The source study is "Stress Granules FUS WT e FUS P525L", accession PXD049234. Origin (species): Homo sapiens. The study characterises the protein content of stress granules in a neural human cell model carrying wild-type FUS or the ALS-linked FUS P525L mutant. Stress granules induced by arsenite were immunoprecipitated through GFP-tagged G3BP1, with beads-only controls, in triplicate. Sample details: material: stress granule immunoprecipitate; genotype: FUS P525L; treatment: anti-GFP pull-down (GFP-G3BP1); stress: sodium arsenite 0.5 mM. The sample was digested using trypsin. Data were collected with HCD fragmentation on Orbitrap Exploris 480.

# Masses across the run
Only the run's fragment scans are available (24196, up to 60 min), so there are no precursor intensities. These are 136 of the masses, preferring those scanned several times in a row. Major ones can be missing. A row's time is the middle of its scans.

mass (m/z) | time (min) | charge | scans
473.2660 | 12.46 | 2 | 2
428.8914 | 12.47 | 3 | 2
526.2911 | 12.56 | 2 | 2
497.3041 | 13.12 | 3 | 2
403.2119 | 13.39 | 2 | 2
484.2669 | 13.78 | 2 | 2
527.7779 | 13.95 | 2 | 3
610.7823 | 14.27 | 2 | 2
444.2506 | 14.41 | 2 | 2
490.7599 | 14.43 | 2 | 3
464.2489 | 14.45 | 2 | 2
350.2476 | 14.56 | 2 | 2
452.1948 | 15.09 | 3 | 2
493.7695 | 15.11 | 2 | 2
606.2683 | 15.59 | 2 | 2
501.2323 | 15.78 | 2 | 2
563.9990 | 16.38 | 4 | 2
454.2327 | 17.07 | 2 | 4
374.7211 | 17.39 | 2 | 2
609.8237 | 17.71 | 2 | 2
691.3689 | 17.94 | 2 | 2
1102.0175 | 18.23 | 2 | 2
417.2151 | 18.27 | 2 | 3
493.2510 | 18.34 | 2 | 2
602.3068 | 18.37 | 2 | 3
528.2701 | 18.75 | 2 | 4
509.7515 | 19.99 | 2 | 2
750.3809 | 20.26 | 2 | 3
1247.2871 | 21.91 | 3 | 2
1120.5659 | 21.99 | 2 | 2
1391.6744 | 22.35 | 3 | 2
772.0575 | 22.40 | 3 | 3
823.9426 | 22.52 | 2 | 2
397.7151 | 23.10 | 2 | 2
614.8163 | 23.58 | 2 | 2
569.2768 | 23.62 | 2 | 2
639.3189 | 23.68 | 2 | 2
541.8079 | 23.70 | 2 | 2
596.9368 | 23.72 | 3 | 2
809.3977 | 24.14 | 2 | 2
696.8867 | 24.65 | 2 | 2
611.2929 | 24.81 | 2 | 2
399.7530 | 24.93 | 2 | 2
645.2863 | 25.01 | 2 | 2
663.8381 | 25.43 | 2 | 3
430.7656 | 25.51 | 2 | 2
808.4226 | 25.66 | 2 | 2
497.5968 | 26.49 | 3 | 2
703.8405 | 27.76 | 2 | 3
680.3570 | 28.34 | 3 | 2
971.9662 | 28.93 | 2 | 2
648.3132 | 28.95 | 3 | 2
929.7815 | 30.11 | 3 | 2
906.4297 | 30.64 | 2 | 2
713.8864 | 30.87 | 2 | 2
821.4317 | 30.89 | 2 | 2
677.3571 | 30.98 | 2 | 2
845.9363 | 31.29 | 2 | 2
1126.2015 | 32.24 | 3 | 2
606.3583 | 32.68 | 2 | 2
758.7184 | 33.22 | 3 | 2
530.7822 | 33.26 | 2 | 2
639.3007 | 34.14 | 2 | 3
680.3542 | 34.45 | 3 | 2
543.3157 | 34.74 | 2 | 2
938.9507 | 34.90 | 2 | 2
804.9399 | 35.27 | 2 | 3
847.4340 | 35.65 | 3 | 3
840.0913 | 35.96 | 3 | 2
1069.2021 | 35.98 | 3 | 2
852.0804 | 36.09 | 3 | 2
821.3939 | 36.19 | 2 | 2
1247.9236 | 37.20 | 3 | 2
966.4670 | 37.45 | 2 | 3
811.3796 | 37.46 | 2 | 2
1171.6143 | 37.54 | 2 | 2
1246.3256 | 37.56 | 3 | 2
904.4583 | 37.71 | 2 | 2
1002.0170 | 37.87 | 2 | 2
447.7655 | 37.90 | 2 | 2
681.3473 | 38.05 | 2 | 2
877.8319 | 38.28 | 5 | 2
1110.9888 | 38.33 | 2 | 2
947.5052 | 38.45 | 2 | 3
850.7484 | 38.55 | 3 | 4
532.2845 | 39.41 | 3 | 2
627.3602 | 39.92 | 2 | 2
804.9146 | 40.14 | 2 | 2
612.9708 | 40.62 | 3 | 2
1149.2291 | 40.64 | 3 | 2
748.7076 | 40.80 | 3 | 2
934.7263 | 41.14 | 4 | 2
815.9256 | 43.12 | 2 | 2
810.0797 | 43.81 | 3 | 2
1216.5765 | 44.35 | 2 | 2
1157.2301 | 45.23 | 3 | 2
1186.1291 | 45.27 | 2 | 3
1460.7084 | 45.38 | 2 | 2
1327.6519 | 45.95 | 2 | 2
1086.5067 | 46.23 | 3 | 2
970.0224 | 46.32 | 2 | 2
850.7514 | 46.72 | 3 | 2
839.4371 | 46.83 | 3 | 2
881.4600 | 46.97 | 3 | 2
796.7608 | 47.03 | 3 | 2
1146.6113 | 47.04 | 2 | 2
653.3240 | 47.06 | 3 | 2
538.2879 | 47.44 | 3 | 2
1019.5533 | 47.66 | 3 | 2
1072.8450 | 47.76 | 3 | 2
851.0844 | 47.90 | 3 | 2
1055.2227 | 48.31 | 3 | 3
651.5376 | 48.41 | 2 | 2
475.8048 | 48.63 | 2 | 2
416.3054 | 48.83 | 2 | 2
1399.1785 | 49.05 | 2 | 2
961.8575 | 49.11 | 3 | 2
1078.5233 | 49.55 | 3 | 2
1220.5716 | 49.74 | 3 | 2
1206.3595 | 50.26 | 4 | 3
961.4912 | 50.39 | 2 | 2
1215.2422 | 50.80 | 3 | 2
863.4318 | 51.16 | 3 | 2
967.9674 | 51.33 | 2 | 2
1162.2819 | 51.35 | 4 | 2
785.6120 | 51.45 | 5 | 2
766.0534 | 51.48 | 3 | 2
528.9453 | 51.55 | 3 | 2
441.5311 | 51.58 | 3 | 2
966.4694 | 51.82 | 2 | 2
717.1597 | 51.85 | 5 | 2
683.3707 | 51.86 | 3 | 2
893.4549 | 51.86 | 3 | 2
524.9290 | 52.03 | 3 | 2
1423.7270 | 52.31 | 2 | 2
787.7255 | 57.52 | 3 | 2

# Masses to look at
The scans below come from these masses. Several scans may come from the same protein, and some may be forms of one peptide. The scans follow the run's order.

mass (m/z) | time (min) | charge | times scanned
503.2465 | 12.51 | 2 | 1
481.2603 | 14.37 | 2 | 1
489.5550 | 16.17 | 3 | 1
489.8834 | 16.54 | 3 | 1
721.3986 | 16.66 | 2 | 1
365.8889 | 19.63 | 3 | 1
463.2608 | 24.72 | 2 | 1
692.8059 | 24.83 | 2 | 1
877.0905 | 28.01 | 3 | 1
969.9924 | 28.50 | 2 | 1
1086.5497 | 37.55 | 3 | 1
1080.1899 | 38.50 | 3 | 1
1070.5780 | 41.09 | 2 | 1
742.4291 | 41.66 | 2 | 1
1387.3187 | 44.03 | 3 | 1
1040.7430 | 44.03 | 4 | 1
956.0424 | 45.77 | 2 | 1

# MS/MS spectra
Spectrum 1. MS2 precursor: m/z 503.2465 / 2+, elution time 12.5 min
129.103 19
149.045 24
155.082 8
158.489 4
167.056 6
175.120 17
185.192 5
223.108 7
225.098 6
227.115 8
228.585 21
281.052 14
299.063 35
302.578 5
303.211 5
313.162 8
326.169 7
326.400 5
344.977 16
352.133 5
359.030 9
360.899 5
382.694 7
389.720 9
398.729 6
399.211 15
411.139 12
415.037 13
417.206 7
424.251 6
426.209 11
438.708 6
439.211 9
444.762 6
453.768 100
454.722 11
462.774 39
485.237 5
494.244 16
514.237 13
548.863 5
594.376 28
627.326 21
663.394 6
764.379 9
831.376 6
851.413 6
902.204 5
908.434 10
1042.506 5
Candidate: PGSHLDSHR (prob. 0.99)
From: Drebrin (DBN1, Q16643)
Interpreted peaks:
175.120: y(1)
399.211: y(3)
514.237: y(4)
627.326: y(5)
764.379: y(6)
382.694: y(6)^2
851.413: y(7)
426.209: y(7)^2
908.434: y(8)
454.722: y(8)^2
155.082: b(2)
831.376: b(8)
417.206: y(7)-H2O^2
494.244: parent-H2O^2

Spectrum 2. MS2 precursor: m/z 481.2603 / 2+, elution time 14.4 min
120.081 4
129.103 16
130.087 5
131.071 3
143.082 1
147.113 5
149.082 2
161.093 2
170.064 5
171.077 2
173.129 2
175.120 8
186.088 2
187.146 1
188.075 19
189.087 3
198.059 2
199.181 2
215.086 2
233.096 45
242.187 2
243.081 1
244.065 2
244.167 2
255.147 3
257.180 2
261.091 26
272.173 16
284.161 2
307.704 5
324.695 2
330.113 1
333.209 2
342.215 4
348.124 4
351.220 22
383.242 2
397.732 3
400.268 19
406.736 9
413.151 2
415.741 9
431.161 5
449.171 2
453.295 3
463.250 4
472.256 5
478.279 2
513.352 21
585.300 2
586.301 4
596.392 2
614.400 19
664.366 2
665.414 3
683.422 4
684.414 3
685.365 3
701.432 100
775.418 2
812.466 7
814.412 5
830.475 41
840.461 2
Candidate: MESTIKPR (prob. 0.99)
From: MICOS complex subunit MIC25 (CHCHD6, Q9BRQ6)
Interpreted peaks:
175.120: y(1)
272.173: y(2)
400.268: y(3)
513.352: y(4)
257.180: y(4)^2
614.400: y(5)
307.704: y(5)^2
701.432: y(6)
351.220: y(6)^2
830.475: y(7)
415.741: y(7)^2
261.091: b(2)
348.124: b(3)
449.171: b(4)
255.147: y(2)-NH3
383.242: y(3)-NH3
596.392: y(5)-H2O
683.422: y(6)-H2O
342.215: y(6)-H2O^2
812.466: y(7)-H2O
406.736: y(7)-H2O^2
243.081: b(2)-H2O
330.113: b(3)-H2O
431.161: b(4)-H2O
233.096: a(2)
472.256: parent-H2O^2
161.093: ST-CO internal
171.077: ST-H2O internal
189.087: ST internal
242.187: IK internal

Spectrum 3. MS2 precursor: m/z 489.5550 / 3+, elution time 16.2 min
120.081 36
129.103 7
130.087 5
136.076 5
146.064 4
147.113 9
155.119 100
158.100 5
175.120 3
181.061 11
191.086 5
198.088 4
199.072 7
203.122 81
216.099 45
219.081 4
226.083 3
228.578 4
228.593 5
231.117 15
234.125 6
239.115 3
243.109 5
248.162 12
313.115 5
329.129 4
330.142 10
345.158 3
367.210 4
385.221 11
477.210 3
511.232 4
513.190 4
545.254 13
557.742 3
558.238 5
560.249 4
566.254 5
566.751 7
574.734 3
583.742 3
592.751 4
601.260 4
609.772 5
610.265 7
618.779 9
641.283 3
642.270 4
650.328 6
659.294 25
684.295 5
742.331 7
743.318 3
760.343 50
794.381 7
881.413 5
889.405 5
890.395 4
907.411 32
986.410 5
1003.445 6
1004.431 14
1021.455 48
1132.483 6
Candidate: VMSQNFTNC(+57.02)HTK (prob. 0.99)
From: Ras GTPase-activating protein-binding protein 1 (G3BP1, Q13283)
Interpreted peaks:
147.113: y(1)
248.162: y(2)
385.221: y(3)
545.254: y(4)
659.294: y(5)
760.343: y(6)
907.411: y(7)
1021.455: y(8)
511.232: y(8)^2
618.779: y(10)^2
684.295: y(11)^2
231.117: b(2)
560.249: b(5)
129.103: y(1)-H2O
130.087: y(1)-NH3
367.210: y(3)-H2O
641.283: y(5)-H2O
642.270: y(5)-NH3
742.331: y(6)-H2O
743.318: y(6)-NH3
889.405: y(7)-H2O
1003.445: y(8)-H2O
1004.431: y(8)-NH3
1132.483: y(9)-NH3
566.254: y(9)-H2O^2
566.751: y(9)-NH3^2
609.772: y(10)-H2O^2
203.122: a(2)
191.086: MS-CO internal
198.088: SQ-H2O internal
216.099: SQ internal
219.081: MS internal
239.115: HT internal
243.109: QN internal
330.142: SQN internal
477.210: SQNF internal
513.190: TNC(+57.02)H internal
120.081: immonium F

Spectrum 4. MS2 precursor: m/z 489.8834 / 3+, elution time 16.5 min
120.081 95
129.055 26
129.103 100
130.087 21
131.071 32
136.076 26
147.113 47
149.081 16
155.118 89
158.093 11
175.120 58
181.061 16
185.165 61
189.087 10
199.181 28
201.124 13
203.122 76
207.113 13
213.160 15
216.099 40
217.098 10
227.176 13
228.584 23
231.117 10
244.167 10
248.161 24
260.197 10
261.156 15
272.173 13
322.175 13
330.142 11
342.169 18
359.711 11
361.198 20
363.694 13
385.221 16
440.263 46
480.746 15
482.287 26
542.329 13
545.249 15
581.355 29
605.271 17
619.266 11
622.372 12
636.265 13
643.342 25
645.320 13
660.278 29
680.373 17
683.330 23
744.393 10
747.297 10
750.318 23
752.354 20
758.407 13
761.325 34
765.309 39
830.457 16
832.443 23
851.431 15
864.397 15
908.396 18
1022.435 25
Relative to scan 3, this peptide measures about 0.99 Da heavier. Recurring here: scan 3's b(2), y(1), y(2), y(3) and y(4). Shifted by that mass, divided by the ion's charge: that scan's y(5) to 660.278, y(6) to 761.325, y(7) to 908.396, y(8) to 1022.435, y(10)^2 to 619.266.
Candidate: VMSQNFTN(+0.98)C(+57.02)HTK (prob. 0.99)
From: Ras GTPase-activating protein-binding protein 1 (G3BP1, Q13283)
Interpreted peaks:
147.113: y(1)
248.161: y(2)
385.221: y(3)
545.249: y(4)
660.278: y(5)
761.325: y(6)
908.396: y(7)
1022.435: y(8)
619.266: y(10)^2
231.117: b(2)
129.103: y(1)-H2O
130.087: y(1)-NH3
203.122: a(2)
330.142: SQN internal
120.081: immonium F

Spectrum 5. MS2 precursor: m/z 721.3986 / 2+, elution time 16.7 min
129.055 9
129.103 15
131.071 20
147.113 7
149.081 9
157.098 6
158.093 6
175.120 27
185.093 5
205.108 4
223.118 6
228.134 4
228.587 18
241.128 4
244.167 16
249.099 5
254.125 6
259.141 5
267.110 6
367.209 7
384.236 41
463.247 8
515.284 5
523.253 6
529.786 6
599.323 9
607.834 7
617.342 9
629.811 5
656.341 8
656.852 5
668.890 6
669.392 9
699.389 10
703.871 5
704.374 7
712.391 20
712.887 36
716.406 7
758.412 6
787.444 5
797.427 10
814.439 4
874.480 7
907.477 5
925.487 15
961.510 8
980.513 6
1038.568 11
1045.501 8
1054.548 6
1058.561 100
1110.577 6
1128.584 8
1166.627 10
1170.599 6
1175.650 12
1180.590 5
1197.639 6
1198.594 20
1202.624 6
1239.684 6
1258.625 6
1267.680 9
Candidate: LNRPSSAAQLQTR (prob. 0.99)
From: Unconventional myosin-XIX (MYO19, Q96H55)
Interpreted peaks:
175.120: y(1)
716.406: y(6)
787.444: y(7)
874.480: y(8)
961.510: y(9)
1058.561: y(10)
529.786: y(10)^2
607.834: y(11)^2
228.134: b(2)
384.236: b(3)
797.427: b(8)
925.487: b(9)
463.247: b(9)^2
1038.568: b(10)
1166.627: b(11)
1267.680: b(12)
158.093: y(1)-NH3
259.141: y(2)-NH3
1197.639: y(11)-NH3
599.323: y(11)-NH3^2
656.341: y(12)-NH3^2
367.209: b(3)-NH3
907.477: b(9)-H2O
1239.684: a(12)
712.391: parent-H2O^2
712.887: parent-NH3^2
157.098: PS-CO internal
185.093: PS internal

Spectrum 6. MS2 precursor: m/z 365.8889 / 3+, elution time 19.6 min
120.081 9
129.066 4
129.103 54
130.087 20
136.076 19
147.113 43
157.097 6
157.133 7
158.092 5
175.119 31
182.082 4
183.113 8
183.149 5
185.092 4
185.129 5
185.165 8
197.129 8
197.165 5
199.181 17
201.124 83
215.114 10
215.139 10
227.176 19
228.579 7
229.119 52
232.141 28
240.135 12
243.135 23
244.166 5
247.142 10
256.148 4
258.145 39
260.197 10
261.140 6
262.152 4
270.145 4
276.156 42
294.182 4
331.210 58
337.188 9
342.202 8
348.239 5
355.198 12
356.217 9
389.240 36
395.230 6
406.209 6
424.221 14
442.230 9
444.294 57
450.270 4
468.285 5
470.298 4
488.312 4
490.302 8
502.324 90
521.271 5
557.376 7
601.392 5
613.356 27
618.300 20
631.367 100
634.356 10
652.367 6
Candidate: EKPSPLLVGR (prob. 0.99)
From: Ras GTPase-activating protein-binding protein 1 (G3BP1, Q13283) (or a close relative)
Interpreted peaks:
175.119: y(1)
232.141: y(2)
331.210: y(3)
444.294: y(4)
557.376: y(5)
258.145: b(2)
355.198: b(3)
442.230: b(4)
270.145: b(5)^2
652.367: b(6)
158.092: y(1)-NH3
215.114: y(2)-NH3
240.135: b(2)-H2O
337.188: b(3)-H2O
424.221: b(4)-H2O
521.271: b(5)-H2O
261.140: b(5)-H2O^2
634.356: b(6)-H2O
395.230: PSPL internal

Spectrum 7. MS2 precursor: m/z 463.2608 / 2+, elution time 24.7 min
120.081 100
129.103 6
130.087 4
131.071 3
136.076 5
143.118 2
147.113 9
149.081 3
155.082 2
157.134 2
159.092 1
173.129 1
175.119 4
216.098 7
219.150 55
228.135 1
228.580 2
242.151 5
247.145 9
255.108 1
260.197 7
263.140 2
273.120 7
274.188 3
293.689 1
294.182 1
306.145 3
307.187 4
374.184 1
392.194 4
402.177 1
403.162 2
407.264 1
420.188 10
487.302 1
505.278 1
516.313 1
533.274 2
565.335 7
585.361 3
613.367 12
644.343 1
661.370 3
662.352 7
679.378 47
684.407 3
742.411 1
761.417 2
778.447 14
Candidate: FVNTGFIK (prob. 0.99)
From: Estradiol 17-beta-dehydrogenase 11 (HSD17B11, Q8NBQ5)
Interpreted peaks:
147.113: y(1)
260.197: y(2)
407.264: y(3)
565.335: y(5)
679.378: y(6)
778.447: y(7)
247.145: b(2)
129.103: y(1)-H2O
130.087: y(1)-NH3
661.370: y(6)-H2O
662.352: y(6)-NH3
761.417: y(7)-NH3
219.150: a(2)
216.098: NT internal
255.108: NTG-H2O internal
273.120: NTG internal
306.145: TGF internal
420.188: NTGF internal
120.081: immonium F

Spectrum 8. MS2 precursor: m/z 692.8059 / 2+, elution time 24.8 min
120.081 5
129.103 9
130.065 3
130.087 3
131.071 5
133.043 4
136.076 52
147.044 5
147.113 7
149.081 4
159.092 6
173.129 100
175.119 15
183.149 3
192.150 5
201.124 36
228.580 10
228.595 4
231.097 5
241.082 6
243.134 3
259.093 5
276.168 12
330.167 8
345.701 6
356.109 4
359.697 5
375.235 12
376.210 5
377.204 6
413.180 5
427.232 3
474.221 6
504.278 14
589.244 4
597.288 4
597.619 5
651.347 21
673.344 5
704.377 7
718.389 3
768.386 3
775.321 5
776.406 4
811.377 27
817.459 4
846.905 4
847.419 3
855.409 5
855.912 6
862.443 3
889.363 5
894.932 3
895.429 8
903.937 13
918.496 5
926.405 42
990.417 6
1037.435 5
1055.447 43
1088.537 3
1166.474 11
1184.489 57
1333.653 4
Candidate: SLEEDC(+57.02)FEVTR (prob. 0.99)
From: Unconventional myosin-XIX (MYO19, Q96H55)
Interpreted peaks:
175.119: y(1)
276.168: y(2)
375.235: y(3)
504.278: y(4)
651.347: y(5)
811.377: y(6)
926.405: y(7)
1055.447: y(8)
1184.489: y(9)
201.124: b(2)
330.167: b(3)
1037.435: y(8)-H2O
1166.474: y(9)-H2O
173.129: a(2)
231.097: EE-CO internal
241.082: EE-H2O internal
243.134: LE internal
259.093: EE internal
120.081: immonium F
133.043: immonium C(cam)

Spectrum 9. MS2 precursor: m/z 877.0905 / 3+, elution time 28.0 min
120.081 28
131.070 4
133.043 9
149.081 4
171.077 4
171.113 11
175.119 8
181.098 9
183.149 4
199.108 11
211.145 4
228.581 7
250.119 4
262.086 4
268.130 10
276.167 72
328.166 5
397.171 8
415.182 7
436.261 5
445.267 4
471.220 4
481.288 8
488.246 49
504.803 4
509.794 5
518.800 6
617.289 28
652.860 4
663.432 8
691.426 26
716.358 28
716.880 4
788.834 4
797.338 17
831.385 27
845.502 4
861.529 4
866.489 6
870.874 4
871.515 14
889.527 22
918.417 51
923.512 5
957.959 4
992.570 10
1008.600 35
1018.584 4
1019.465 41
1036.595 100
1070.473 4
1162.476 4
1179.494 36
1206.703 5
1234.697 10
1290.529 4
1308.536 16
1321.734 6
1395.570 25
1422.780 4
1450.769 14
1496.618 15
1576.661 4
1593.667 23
Candidate: LGPGRPLPTFPTSEC(+57.02)TSDVEPDTR (prob. 0.99)
From: ATP-dependent RNA helicase DDX54 (DDX54, Q8TDD1)
Interpreted peaks:
175.119: y(1)
276.167: y(2)
488.246: y(4)
617.289: y(5)
716.358: y(6)
831.385: y(7)
918.417: y(8)
1019.465: y(9)
1179.494: y(10)
1308.536: y(11)
1395.570: y(12)
1496.618: y(13)
1593.667: y(14)
797.338: y(14)^2
870.874: y(15)^2
171.113: b(2)
481.288: b(5)
691.426: b(7)
889.527: b(9)
445.267: b(9)^2
1036.595: b(10)
518.800: b(10)^2
1234.697: b(12)
1321.734: b(13)
1450.769: b(14)
471.220: y(4)-NH3
1162.476: y(10)-NH3
1290.529: y(11)-H2O
871.515: b(9)-H2O
436.261: b(9)-H2O^2
1018.584: b(10)-H2O
509.794: b(10)-H2O^2
652.860: b(13)-NH3^2
716.880: b(14)-H2O^2
663.432: a(7)
861.529: a(9)
1008.600: a(10)
1206.703: a(12)
1422.780: a(14)
181.098: PT-H2O internal
183.149: PL-CO internal
199.108: PT internal
211.145: PL internal
262.086: C(+57.02)T internal
415.182: PTSE internal
120.081: immonium F
133.043: immonium C(cam)

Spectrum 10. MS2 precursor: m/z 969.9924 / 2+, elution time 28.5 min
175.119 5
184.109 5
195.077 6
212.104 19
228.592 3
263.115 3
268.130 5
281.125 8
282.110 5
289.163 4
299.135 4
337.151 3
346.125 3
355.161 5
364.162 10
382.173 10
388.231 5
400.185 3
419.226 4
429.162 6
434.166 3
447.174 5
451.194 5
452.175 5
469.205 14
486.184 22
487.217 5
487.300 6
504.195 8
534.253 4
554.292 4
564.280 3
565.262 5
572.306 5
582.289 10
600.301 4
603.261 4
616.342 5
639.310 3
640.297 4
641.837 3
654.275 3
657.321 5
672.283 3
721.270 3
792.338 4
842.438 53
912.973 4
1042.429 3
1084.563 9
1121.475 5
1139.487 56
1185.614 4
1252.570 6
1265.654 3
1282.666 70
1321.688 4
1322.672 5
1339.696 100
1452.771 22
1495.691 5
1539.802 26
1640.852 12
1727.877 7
Candidate: NPSTSLGPTLEPEEVVNR (prob. 0.99)
From: Estradiol 17-beta-dehydrogenase 11 (HSD17B11, Q8NBQ5)
Interpreted peaks:
175.119: y(1)
289.163: y(2)
388.231: y(3)
487.300: y(4)
616.342: y(5)
842.438: y(7)
1084.563: y(9)
1185.614: y(10)
1282.666: y(11)
641.837: y(11)^2
1339.696: y(12)
1452.771: y(13)
1539.802: y(14)
1640.852: y(15)
1727.877: y(16)
912.973: y(17)^2
212.104: b(2)
299.135: b(3)
400.185: b(4)
487.217: b(5)
600.301: b(6)
657.321: b(7)
1321.688: y(12)-H2O
1322.672: y(12)-NH3
195.077: b(2)-NH3
281.125: b(3)-H2O
282.110: b(3)-NH3
382.173: b(4)-H2O
469.205: b(5)-H2O
582.289: b(6)-H2O
639.310: b(7)-H2O
640.297: b(7)-NH3
184.109: a(2)
572.306: a(6)

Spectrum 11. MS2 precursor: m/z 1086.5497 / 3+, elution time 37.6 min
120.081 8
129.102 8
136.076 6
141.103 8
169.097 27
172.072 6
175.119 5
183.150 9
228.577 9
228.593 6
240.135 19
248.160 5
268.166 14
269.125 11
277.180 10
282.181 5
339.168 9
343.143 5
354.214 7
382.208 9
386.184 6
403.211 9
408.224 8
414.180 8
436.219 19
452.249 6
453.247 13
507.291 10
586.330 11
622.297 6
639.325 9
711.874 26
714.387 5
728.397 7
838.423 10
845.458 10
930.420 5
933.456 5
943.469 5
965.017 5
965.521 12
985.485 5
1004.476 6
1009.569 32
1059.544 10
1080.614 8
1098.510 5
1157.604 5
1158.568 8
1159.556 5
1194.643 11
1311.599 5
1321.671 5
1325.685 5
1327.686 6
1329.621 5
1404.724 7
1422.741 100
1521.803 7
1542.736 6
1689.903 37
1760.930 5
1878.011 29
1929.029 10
Candidate: GNPLAWQAFESQPAAPAVPMNAPALHTLETK (prob. 0.99)
From: Cilium assembly protein DZIP1 (DZIP1, Q86YF9)
Interpreted peaks:
248.160: y(2)
728.397: y(6)
1009.569: y(9)
1080.614: y(10)
1194.643: y(11)
1325.685: y(12)
1422.741: y(13)
711.874: y(13)^2
1521.803: y(14)
1689.903: y(16)
845.458: y(16)^2
1760.930: y(17)
1929.029: y(19)
965.017: y(19)^2
172.072: b(2)
269.125: b(3)
382.208: b(4)
453.247: b(5)
639.325: b(6)
838.423: b(8)
985.485: b(9)
1329.621: b(12)
129.102: y(1)-H2O
1404.724: y(13)-H2O
436.219: b(5)-NH3
622.297: b(6)-NH3
1311.599: b(12)-H2O
354.214: a(4)
141.103: PA-CO internal
169.097: PA internal
240.135: PAA internal
268.166: PAV internal
282.181: PLA internal
343.143: PMN internal
386.184: AWQ internal
408.224: PAAPA internal
414.180: PMNA internal
507.291: PAAPAV internal
120.081: immonium F
965.521: y(19)^2 13C

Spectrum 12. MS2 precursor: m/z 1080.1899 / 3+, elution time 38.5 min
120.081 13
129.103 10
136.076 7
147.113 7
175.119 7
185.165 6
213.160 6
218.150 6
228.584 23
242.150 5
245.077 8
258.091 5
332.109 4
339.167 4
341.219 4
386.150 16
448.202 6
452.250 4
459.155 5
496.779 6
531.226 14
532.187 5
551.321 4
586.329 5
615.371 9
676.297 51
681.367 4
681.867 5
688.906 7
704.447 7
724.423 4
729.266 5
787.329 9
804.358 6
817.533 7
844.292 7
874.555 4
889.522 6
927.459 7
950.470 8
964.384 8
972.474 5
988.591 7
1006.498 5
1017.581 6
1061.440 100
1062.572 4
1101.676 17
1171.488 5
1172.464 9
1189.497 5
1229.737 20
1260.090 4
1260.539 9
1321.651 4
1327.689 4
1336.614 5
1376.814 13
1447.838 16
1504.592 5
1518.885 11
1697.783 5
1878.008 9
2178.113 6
Candidate: VLAGLLHLGNIQFAASEDEAQPC(+57.02)QPMDDAK (prob. 0.99)
From: Unconventional myosin-XIX (MYO19, Q96H55)
Interpreted peaks:
147.113: y(1)
218.150: y(2)
448.202: y(4)
676.297: y(6)
804.358: y(7)
964.384: y(8)
1061.440: y(9)
531.226: y(9)^2
1189.497: y(10)
1260.539: y(11)
1504.592: y(13)
213.160: b(2)
341.219: b(4)
704.447: b(7)
817.533: b(8)
874.555: b(9)
988.591: b(10)
1101.676: b(11)
1229.737: b(12)
615.371: b(12)^2
1376.814: b(13)
688.906: b(13)^2
1447.838: b(14)
724.423: b(14)^2
1518.885: b(15)
2178.113: b(21)
129.103: y(1)-H2O
787.329: y(7)-NH3
1171.488: y(10)-H2O
1172.464: y(10)-NH3
1321.651: b(25)-H2O^2
185.165: a(2)
242.150: IQ internal
245.077: ED internal
258.091: PC(+57.02) internal
332.109: SED internal
386.150: QPC(+57.02) internal
459.155: PMDD internal
729.266: PC(+57.02)QPMD internal
120.081: immonium F

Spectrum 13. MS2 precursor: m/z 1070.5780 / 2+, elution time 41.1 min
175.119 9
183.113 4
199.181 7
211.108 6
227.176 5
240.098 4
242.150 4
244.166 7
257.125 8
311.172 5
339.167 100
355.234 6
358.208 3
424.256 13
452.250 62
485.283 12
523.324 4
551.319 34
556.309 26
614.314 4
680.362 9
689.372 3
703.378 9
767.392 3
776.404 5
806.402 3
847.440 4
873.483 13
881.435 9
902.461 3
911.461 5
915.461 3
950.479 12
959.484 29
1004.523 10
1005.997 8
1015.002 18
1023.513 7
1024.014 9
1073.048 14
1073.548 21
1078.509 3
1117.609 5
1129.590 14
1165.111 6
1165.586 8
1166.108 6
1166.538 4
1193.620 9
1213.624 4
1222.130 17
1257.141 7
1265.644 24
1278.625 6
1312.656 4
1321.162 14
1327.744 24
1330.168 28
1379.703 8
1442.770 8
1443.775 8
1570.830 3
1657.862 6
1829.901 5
Candidate: LLQQSQDPLLMGLFPTNPK (prob. 0.99)
From: Unconventional myosin-XIX (MYO19, Q96H55)
Interpreted peaks:
244.166: y(2)
358.208: y(3)
556.309: y(5)
703.378: y(6)
873.483: y(8)
1004.523: y(9)
1117.609: y(10)
1327.744: y(12)
1442.770: y(13)
1570.830: y(14)
1657.862: y(15)
227.176: b(2)
355.234: b(3)
199.181: a(2)
1443.775: y(13) 13C

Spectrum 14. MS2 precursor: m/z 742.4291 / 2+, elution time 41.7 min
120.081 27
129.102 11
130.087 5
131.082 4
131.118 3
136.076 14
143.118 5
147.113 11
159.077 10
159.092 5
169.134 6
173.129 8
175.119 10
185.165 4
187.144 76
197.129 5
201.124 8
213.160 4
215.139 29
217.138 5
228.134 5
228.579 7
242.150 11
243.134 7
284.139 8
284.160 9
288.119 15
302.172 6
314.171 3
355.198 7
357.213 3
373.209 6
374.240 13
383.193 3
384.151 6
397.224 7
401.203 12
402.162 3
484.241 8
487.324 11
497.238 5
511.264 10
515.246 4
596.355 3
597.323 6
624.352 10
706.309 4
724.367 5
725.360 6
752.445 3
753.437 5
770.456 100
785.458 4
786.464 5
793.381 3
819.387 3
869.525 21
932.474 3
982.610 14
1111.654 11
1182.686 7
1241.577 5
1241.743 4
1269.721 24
Candidate: TLSAELVPWLNLK (prob. 0.99)
From: Centrosomal protein of 70 kDa (CEP70, Q8NHQ1)
Interpreted peaks:
147.113: y(1)
374.240: y(3)
487.324: y(4)
770.456: y(6)
869.525: y(7)
982.610: y(8)
1111.654: y(9)
1182.686: y(10)
1269.721: y(11)
215.139: b(2)
302.172: b(3)
373.209: b(4)
129.102: y(1)-H2O
130.087: y(1)-NH3
357.213: y(3)-NH3
753.437: y(6)-NH3
197.129: b(2)-H2O
284.160: b(3)-H2O
355.198: b(4)-H2O
484.241: b(5)-H2O
597.323: b(6)-H2O
187.144: a(2)
131.082: SA-CO internal
159.077: SA internal
173.129: LS-CO internal
185.165: LV-CO internal
201.124: LS internal
213.160: LV internal
228.134: LN internal
243.134: EL internal
284.139: PW internal
288.119: SAE internal
314.171: AEL internal
397.224: PWL internal
401.203: LSAE internal
511.264: PWLN internal
624.352: PWLNL internal
159.092: immonium W

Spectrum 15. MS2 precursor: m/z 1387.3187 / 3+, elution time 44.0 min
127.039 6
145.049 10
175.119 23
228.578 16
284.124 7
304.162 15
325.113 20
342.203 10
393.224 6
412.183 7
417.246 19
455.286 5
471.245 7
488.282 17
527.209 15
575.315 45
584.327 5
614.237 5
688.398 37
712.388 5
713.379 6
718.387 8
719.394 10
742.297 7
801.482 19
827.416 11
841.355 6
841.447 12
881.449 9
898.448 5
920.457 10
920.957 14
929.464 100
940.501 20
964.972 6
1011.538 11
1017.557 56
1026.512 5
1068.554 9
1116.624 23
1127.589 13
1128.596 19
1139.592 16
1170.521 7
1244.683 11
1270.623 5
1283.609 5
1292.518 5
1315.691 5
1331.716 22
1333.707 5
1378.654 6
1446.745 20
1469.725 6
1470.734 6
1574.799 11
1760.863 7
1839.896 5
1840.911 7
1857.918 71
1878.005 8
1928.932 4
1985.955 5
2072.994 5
Candidate: LDLLEEQVAGAMQAC(+57.02)GQLC(+57.02)SGAPGEQDSQVSEILSALER (prob. 0.99)
From: EMILIN-1 (EMILIN1, Q9Y6C2)
Interpreted peaks:
175.119: y(1)
304.162: y(2)
417.246: y(3)
488.282: y(4)
575.315: y(5)
688.398: y(6)
801.482: y(7)
1017.557: y(9)
1116.624: y(10)
1244.683: y(11)
1331.716: y(12)
1446.745: y(13)
1574.799: y(14)
1760.863: y(16)
1857.918: y(17)
929.464: y(17)^2
964.972: y(18)^2
1985.955: y(19)
2072.994: y(20)
342.203: b(3)
455.286: b(4)
584.327: b(5)
713.379: b(6)
940.501: b(8)
1011.538: b(9)
1068.554: b(10)
1139.592: b(11)
1270.623: b(12)
1469.725: b(14)
1839.896: y(17)-H2O
920.457: y(17)-H2O^2
920.957: y(17)-NH3^2
284.124: PGE internal
412.183: PGEQ internal
471.245: DLLE internal
527.209: PGEQD internal
614.237: PGEQDS internal
1470.734: b(14) 13C
1840.911: y(17)-H2O 13C

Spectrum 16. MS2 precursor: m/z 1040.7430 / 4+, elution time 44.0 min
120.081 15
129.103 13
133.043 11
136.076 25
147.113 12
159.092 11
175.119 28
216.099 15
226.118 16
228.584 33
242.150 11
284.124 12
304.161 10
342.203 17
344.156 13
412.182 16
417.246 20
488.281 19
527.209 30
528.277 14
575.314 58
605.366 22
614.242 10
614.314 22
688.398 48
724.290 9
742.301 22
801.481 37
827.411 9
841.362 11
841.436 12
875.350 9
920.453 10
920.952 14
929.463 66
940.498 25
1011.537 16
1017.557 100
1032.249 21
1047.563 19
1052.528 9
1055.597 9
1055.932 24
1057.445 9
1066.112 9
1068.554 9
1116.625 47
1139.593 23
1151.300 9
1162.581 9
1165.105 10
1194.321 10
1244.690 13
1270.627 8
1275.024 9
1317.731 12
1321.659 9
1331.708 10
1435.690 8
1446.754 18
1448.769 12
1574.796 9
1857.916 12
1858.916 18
Same neutral mass as scan 15, in a different charge state and at about the same time. Shared peaks include scan 15's y(9), y(10), y(11), y(12), y(13), y(14), y(17) and y(17)^2.
Candidate: LDLLEEQVAGAMQAC(+57.02)GQLC(+57.02)SGAPGEQDSQVSEILSALER (prob. 0.99)
From: EMILIN-1 (EMILIN1, Q9Y6C2)
Interpreted peaks:
175.119: y(1)
304.161: y(2)
417.246: y(3)
488.281: y(4)
575.314: y(5)
688.398: y(6)
801.481: y(7)
1017.557: y(9)
1116.625: y(10)
1244.690: y(11)
1331.708: y(12)
1446.754: y(13)
1574.796: y(14)
1857.916: y(17)
929.463: y(17)^2
342.203: b(3)
841.436: b(7)
940.498: b(8)
1011.537: b(9)
1068.554: b(10)
1139.593: b(11)
1270.627: b(12)
920.453: y(17)-H2O^2
920.952: y(17)-NH3^2
216.099: SQ internal
226.118: GAP internal
242.150: QL internal
284.124: PGE internal
412.182: PGEQ internal
527.209: PGEQD internal
614.242: PGEQDS internal
133.043: immonium C(cam)
1858.916: y(17) 13C

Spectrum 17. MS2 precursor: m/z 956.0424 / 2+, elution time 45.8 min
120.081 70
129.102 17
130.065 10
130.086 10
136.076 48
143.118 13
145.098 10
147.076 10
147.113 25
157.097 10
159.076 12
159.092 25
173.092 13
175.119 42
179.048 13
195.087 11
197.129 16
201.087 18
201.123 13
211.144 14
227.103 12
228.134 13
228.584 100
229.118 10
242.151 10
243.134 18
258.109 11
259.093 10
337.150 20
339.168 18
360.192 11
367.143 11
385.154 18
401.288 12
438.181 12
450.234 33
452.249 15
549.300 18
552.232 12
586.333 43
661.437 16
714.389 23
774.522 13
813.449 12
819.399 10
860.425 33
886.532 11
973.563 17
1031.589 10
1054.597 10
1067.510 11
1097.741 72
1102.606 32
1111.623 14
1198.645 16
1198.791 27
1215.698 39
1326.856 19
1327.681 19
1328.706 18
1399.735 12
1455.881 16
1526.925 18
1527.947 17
Candidate: no peptide assigned

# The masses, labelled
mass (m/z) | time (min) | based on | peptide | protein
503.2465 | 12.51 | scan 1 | PGSHLDSHR | DBN1
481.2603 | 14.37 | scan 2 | MESTIKPR | CHCHD6
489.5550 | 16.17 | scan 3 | VMSQNFTNC(+57.02)HTK | G3BP1
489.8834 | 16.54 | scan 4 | VMSQNFTN(+0.98)C(+57.02)HTK | G3BP1
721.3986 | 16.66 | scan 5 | LNRPSSAAQLQTR | MYO19
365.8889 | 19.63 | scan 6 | EKPSPLLVGR | G3BP1 (or a close relative)
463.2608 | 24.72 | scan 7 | FVNTGFIK | HSD17B11
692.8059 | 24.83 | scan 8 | SLEEDC(+57.02)FEVTR | MYO19
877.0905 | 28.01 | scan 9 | LGPGRPLPTFPTSEC(+57.02)TSDVEPDTR | DDX54
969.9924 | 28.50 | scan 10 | NPSTSLGPTLEPEEVVNR | HSD17B11
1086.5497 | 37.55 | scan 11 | GNPLAWQAFESQPAAPAVPMNAPALHTLETK | DZIP1
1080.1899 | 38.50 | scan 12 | VLAGLLHLGNIQFAASEDEAQPC(+57.02)QPMDDAK | MYO19
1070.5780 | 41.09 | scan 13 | LLQQSQDPLLMGLFPTNPK | MYO19
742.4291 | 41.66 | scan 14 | TLSAELVPWLNLK | CEP70
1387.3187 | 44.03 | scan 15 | LDLLEEQVAGAMQAC(+57.02)GQLC(+57.02)SGAPGEQDSQVSEILSALER | EMILIN1
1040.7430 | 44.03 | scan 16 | LDLLEEQVAGAMQAC(+57.02)GQLC(+57.02)SGAPGEQDSQVSEILSALER | EMILIN1
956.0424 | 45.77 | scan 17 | unlabelled | -

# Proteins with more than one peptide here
- Scans 3, 4 and 6: 2 peptides of Ras GTPase-activating protein-binding protein 1 (G3BP1, Q13283). These scans cover residues 4-13 and 65-76 of its 466 residues. 1 of the peptides could also come from a close relative.
- Scans 5, 8, 12 and 13: 4 peptides of Unconventional myosin-XIX (MYO19, Q96H55). These scans cover residues 270-280, 299-328, 493-505 and 558-576 of its 970 residues.
- Scans 7 and 10: 2 peptides of Estradiol 17-beta-dehydrogenase 11 (HSD17B11, Q8NBQ5). These scans cover residues 220-245 of its 300 residues.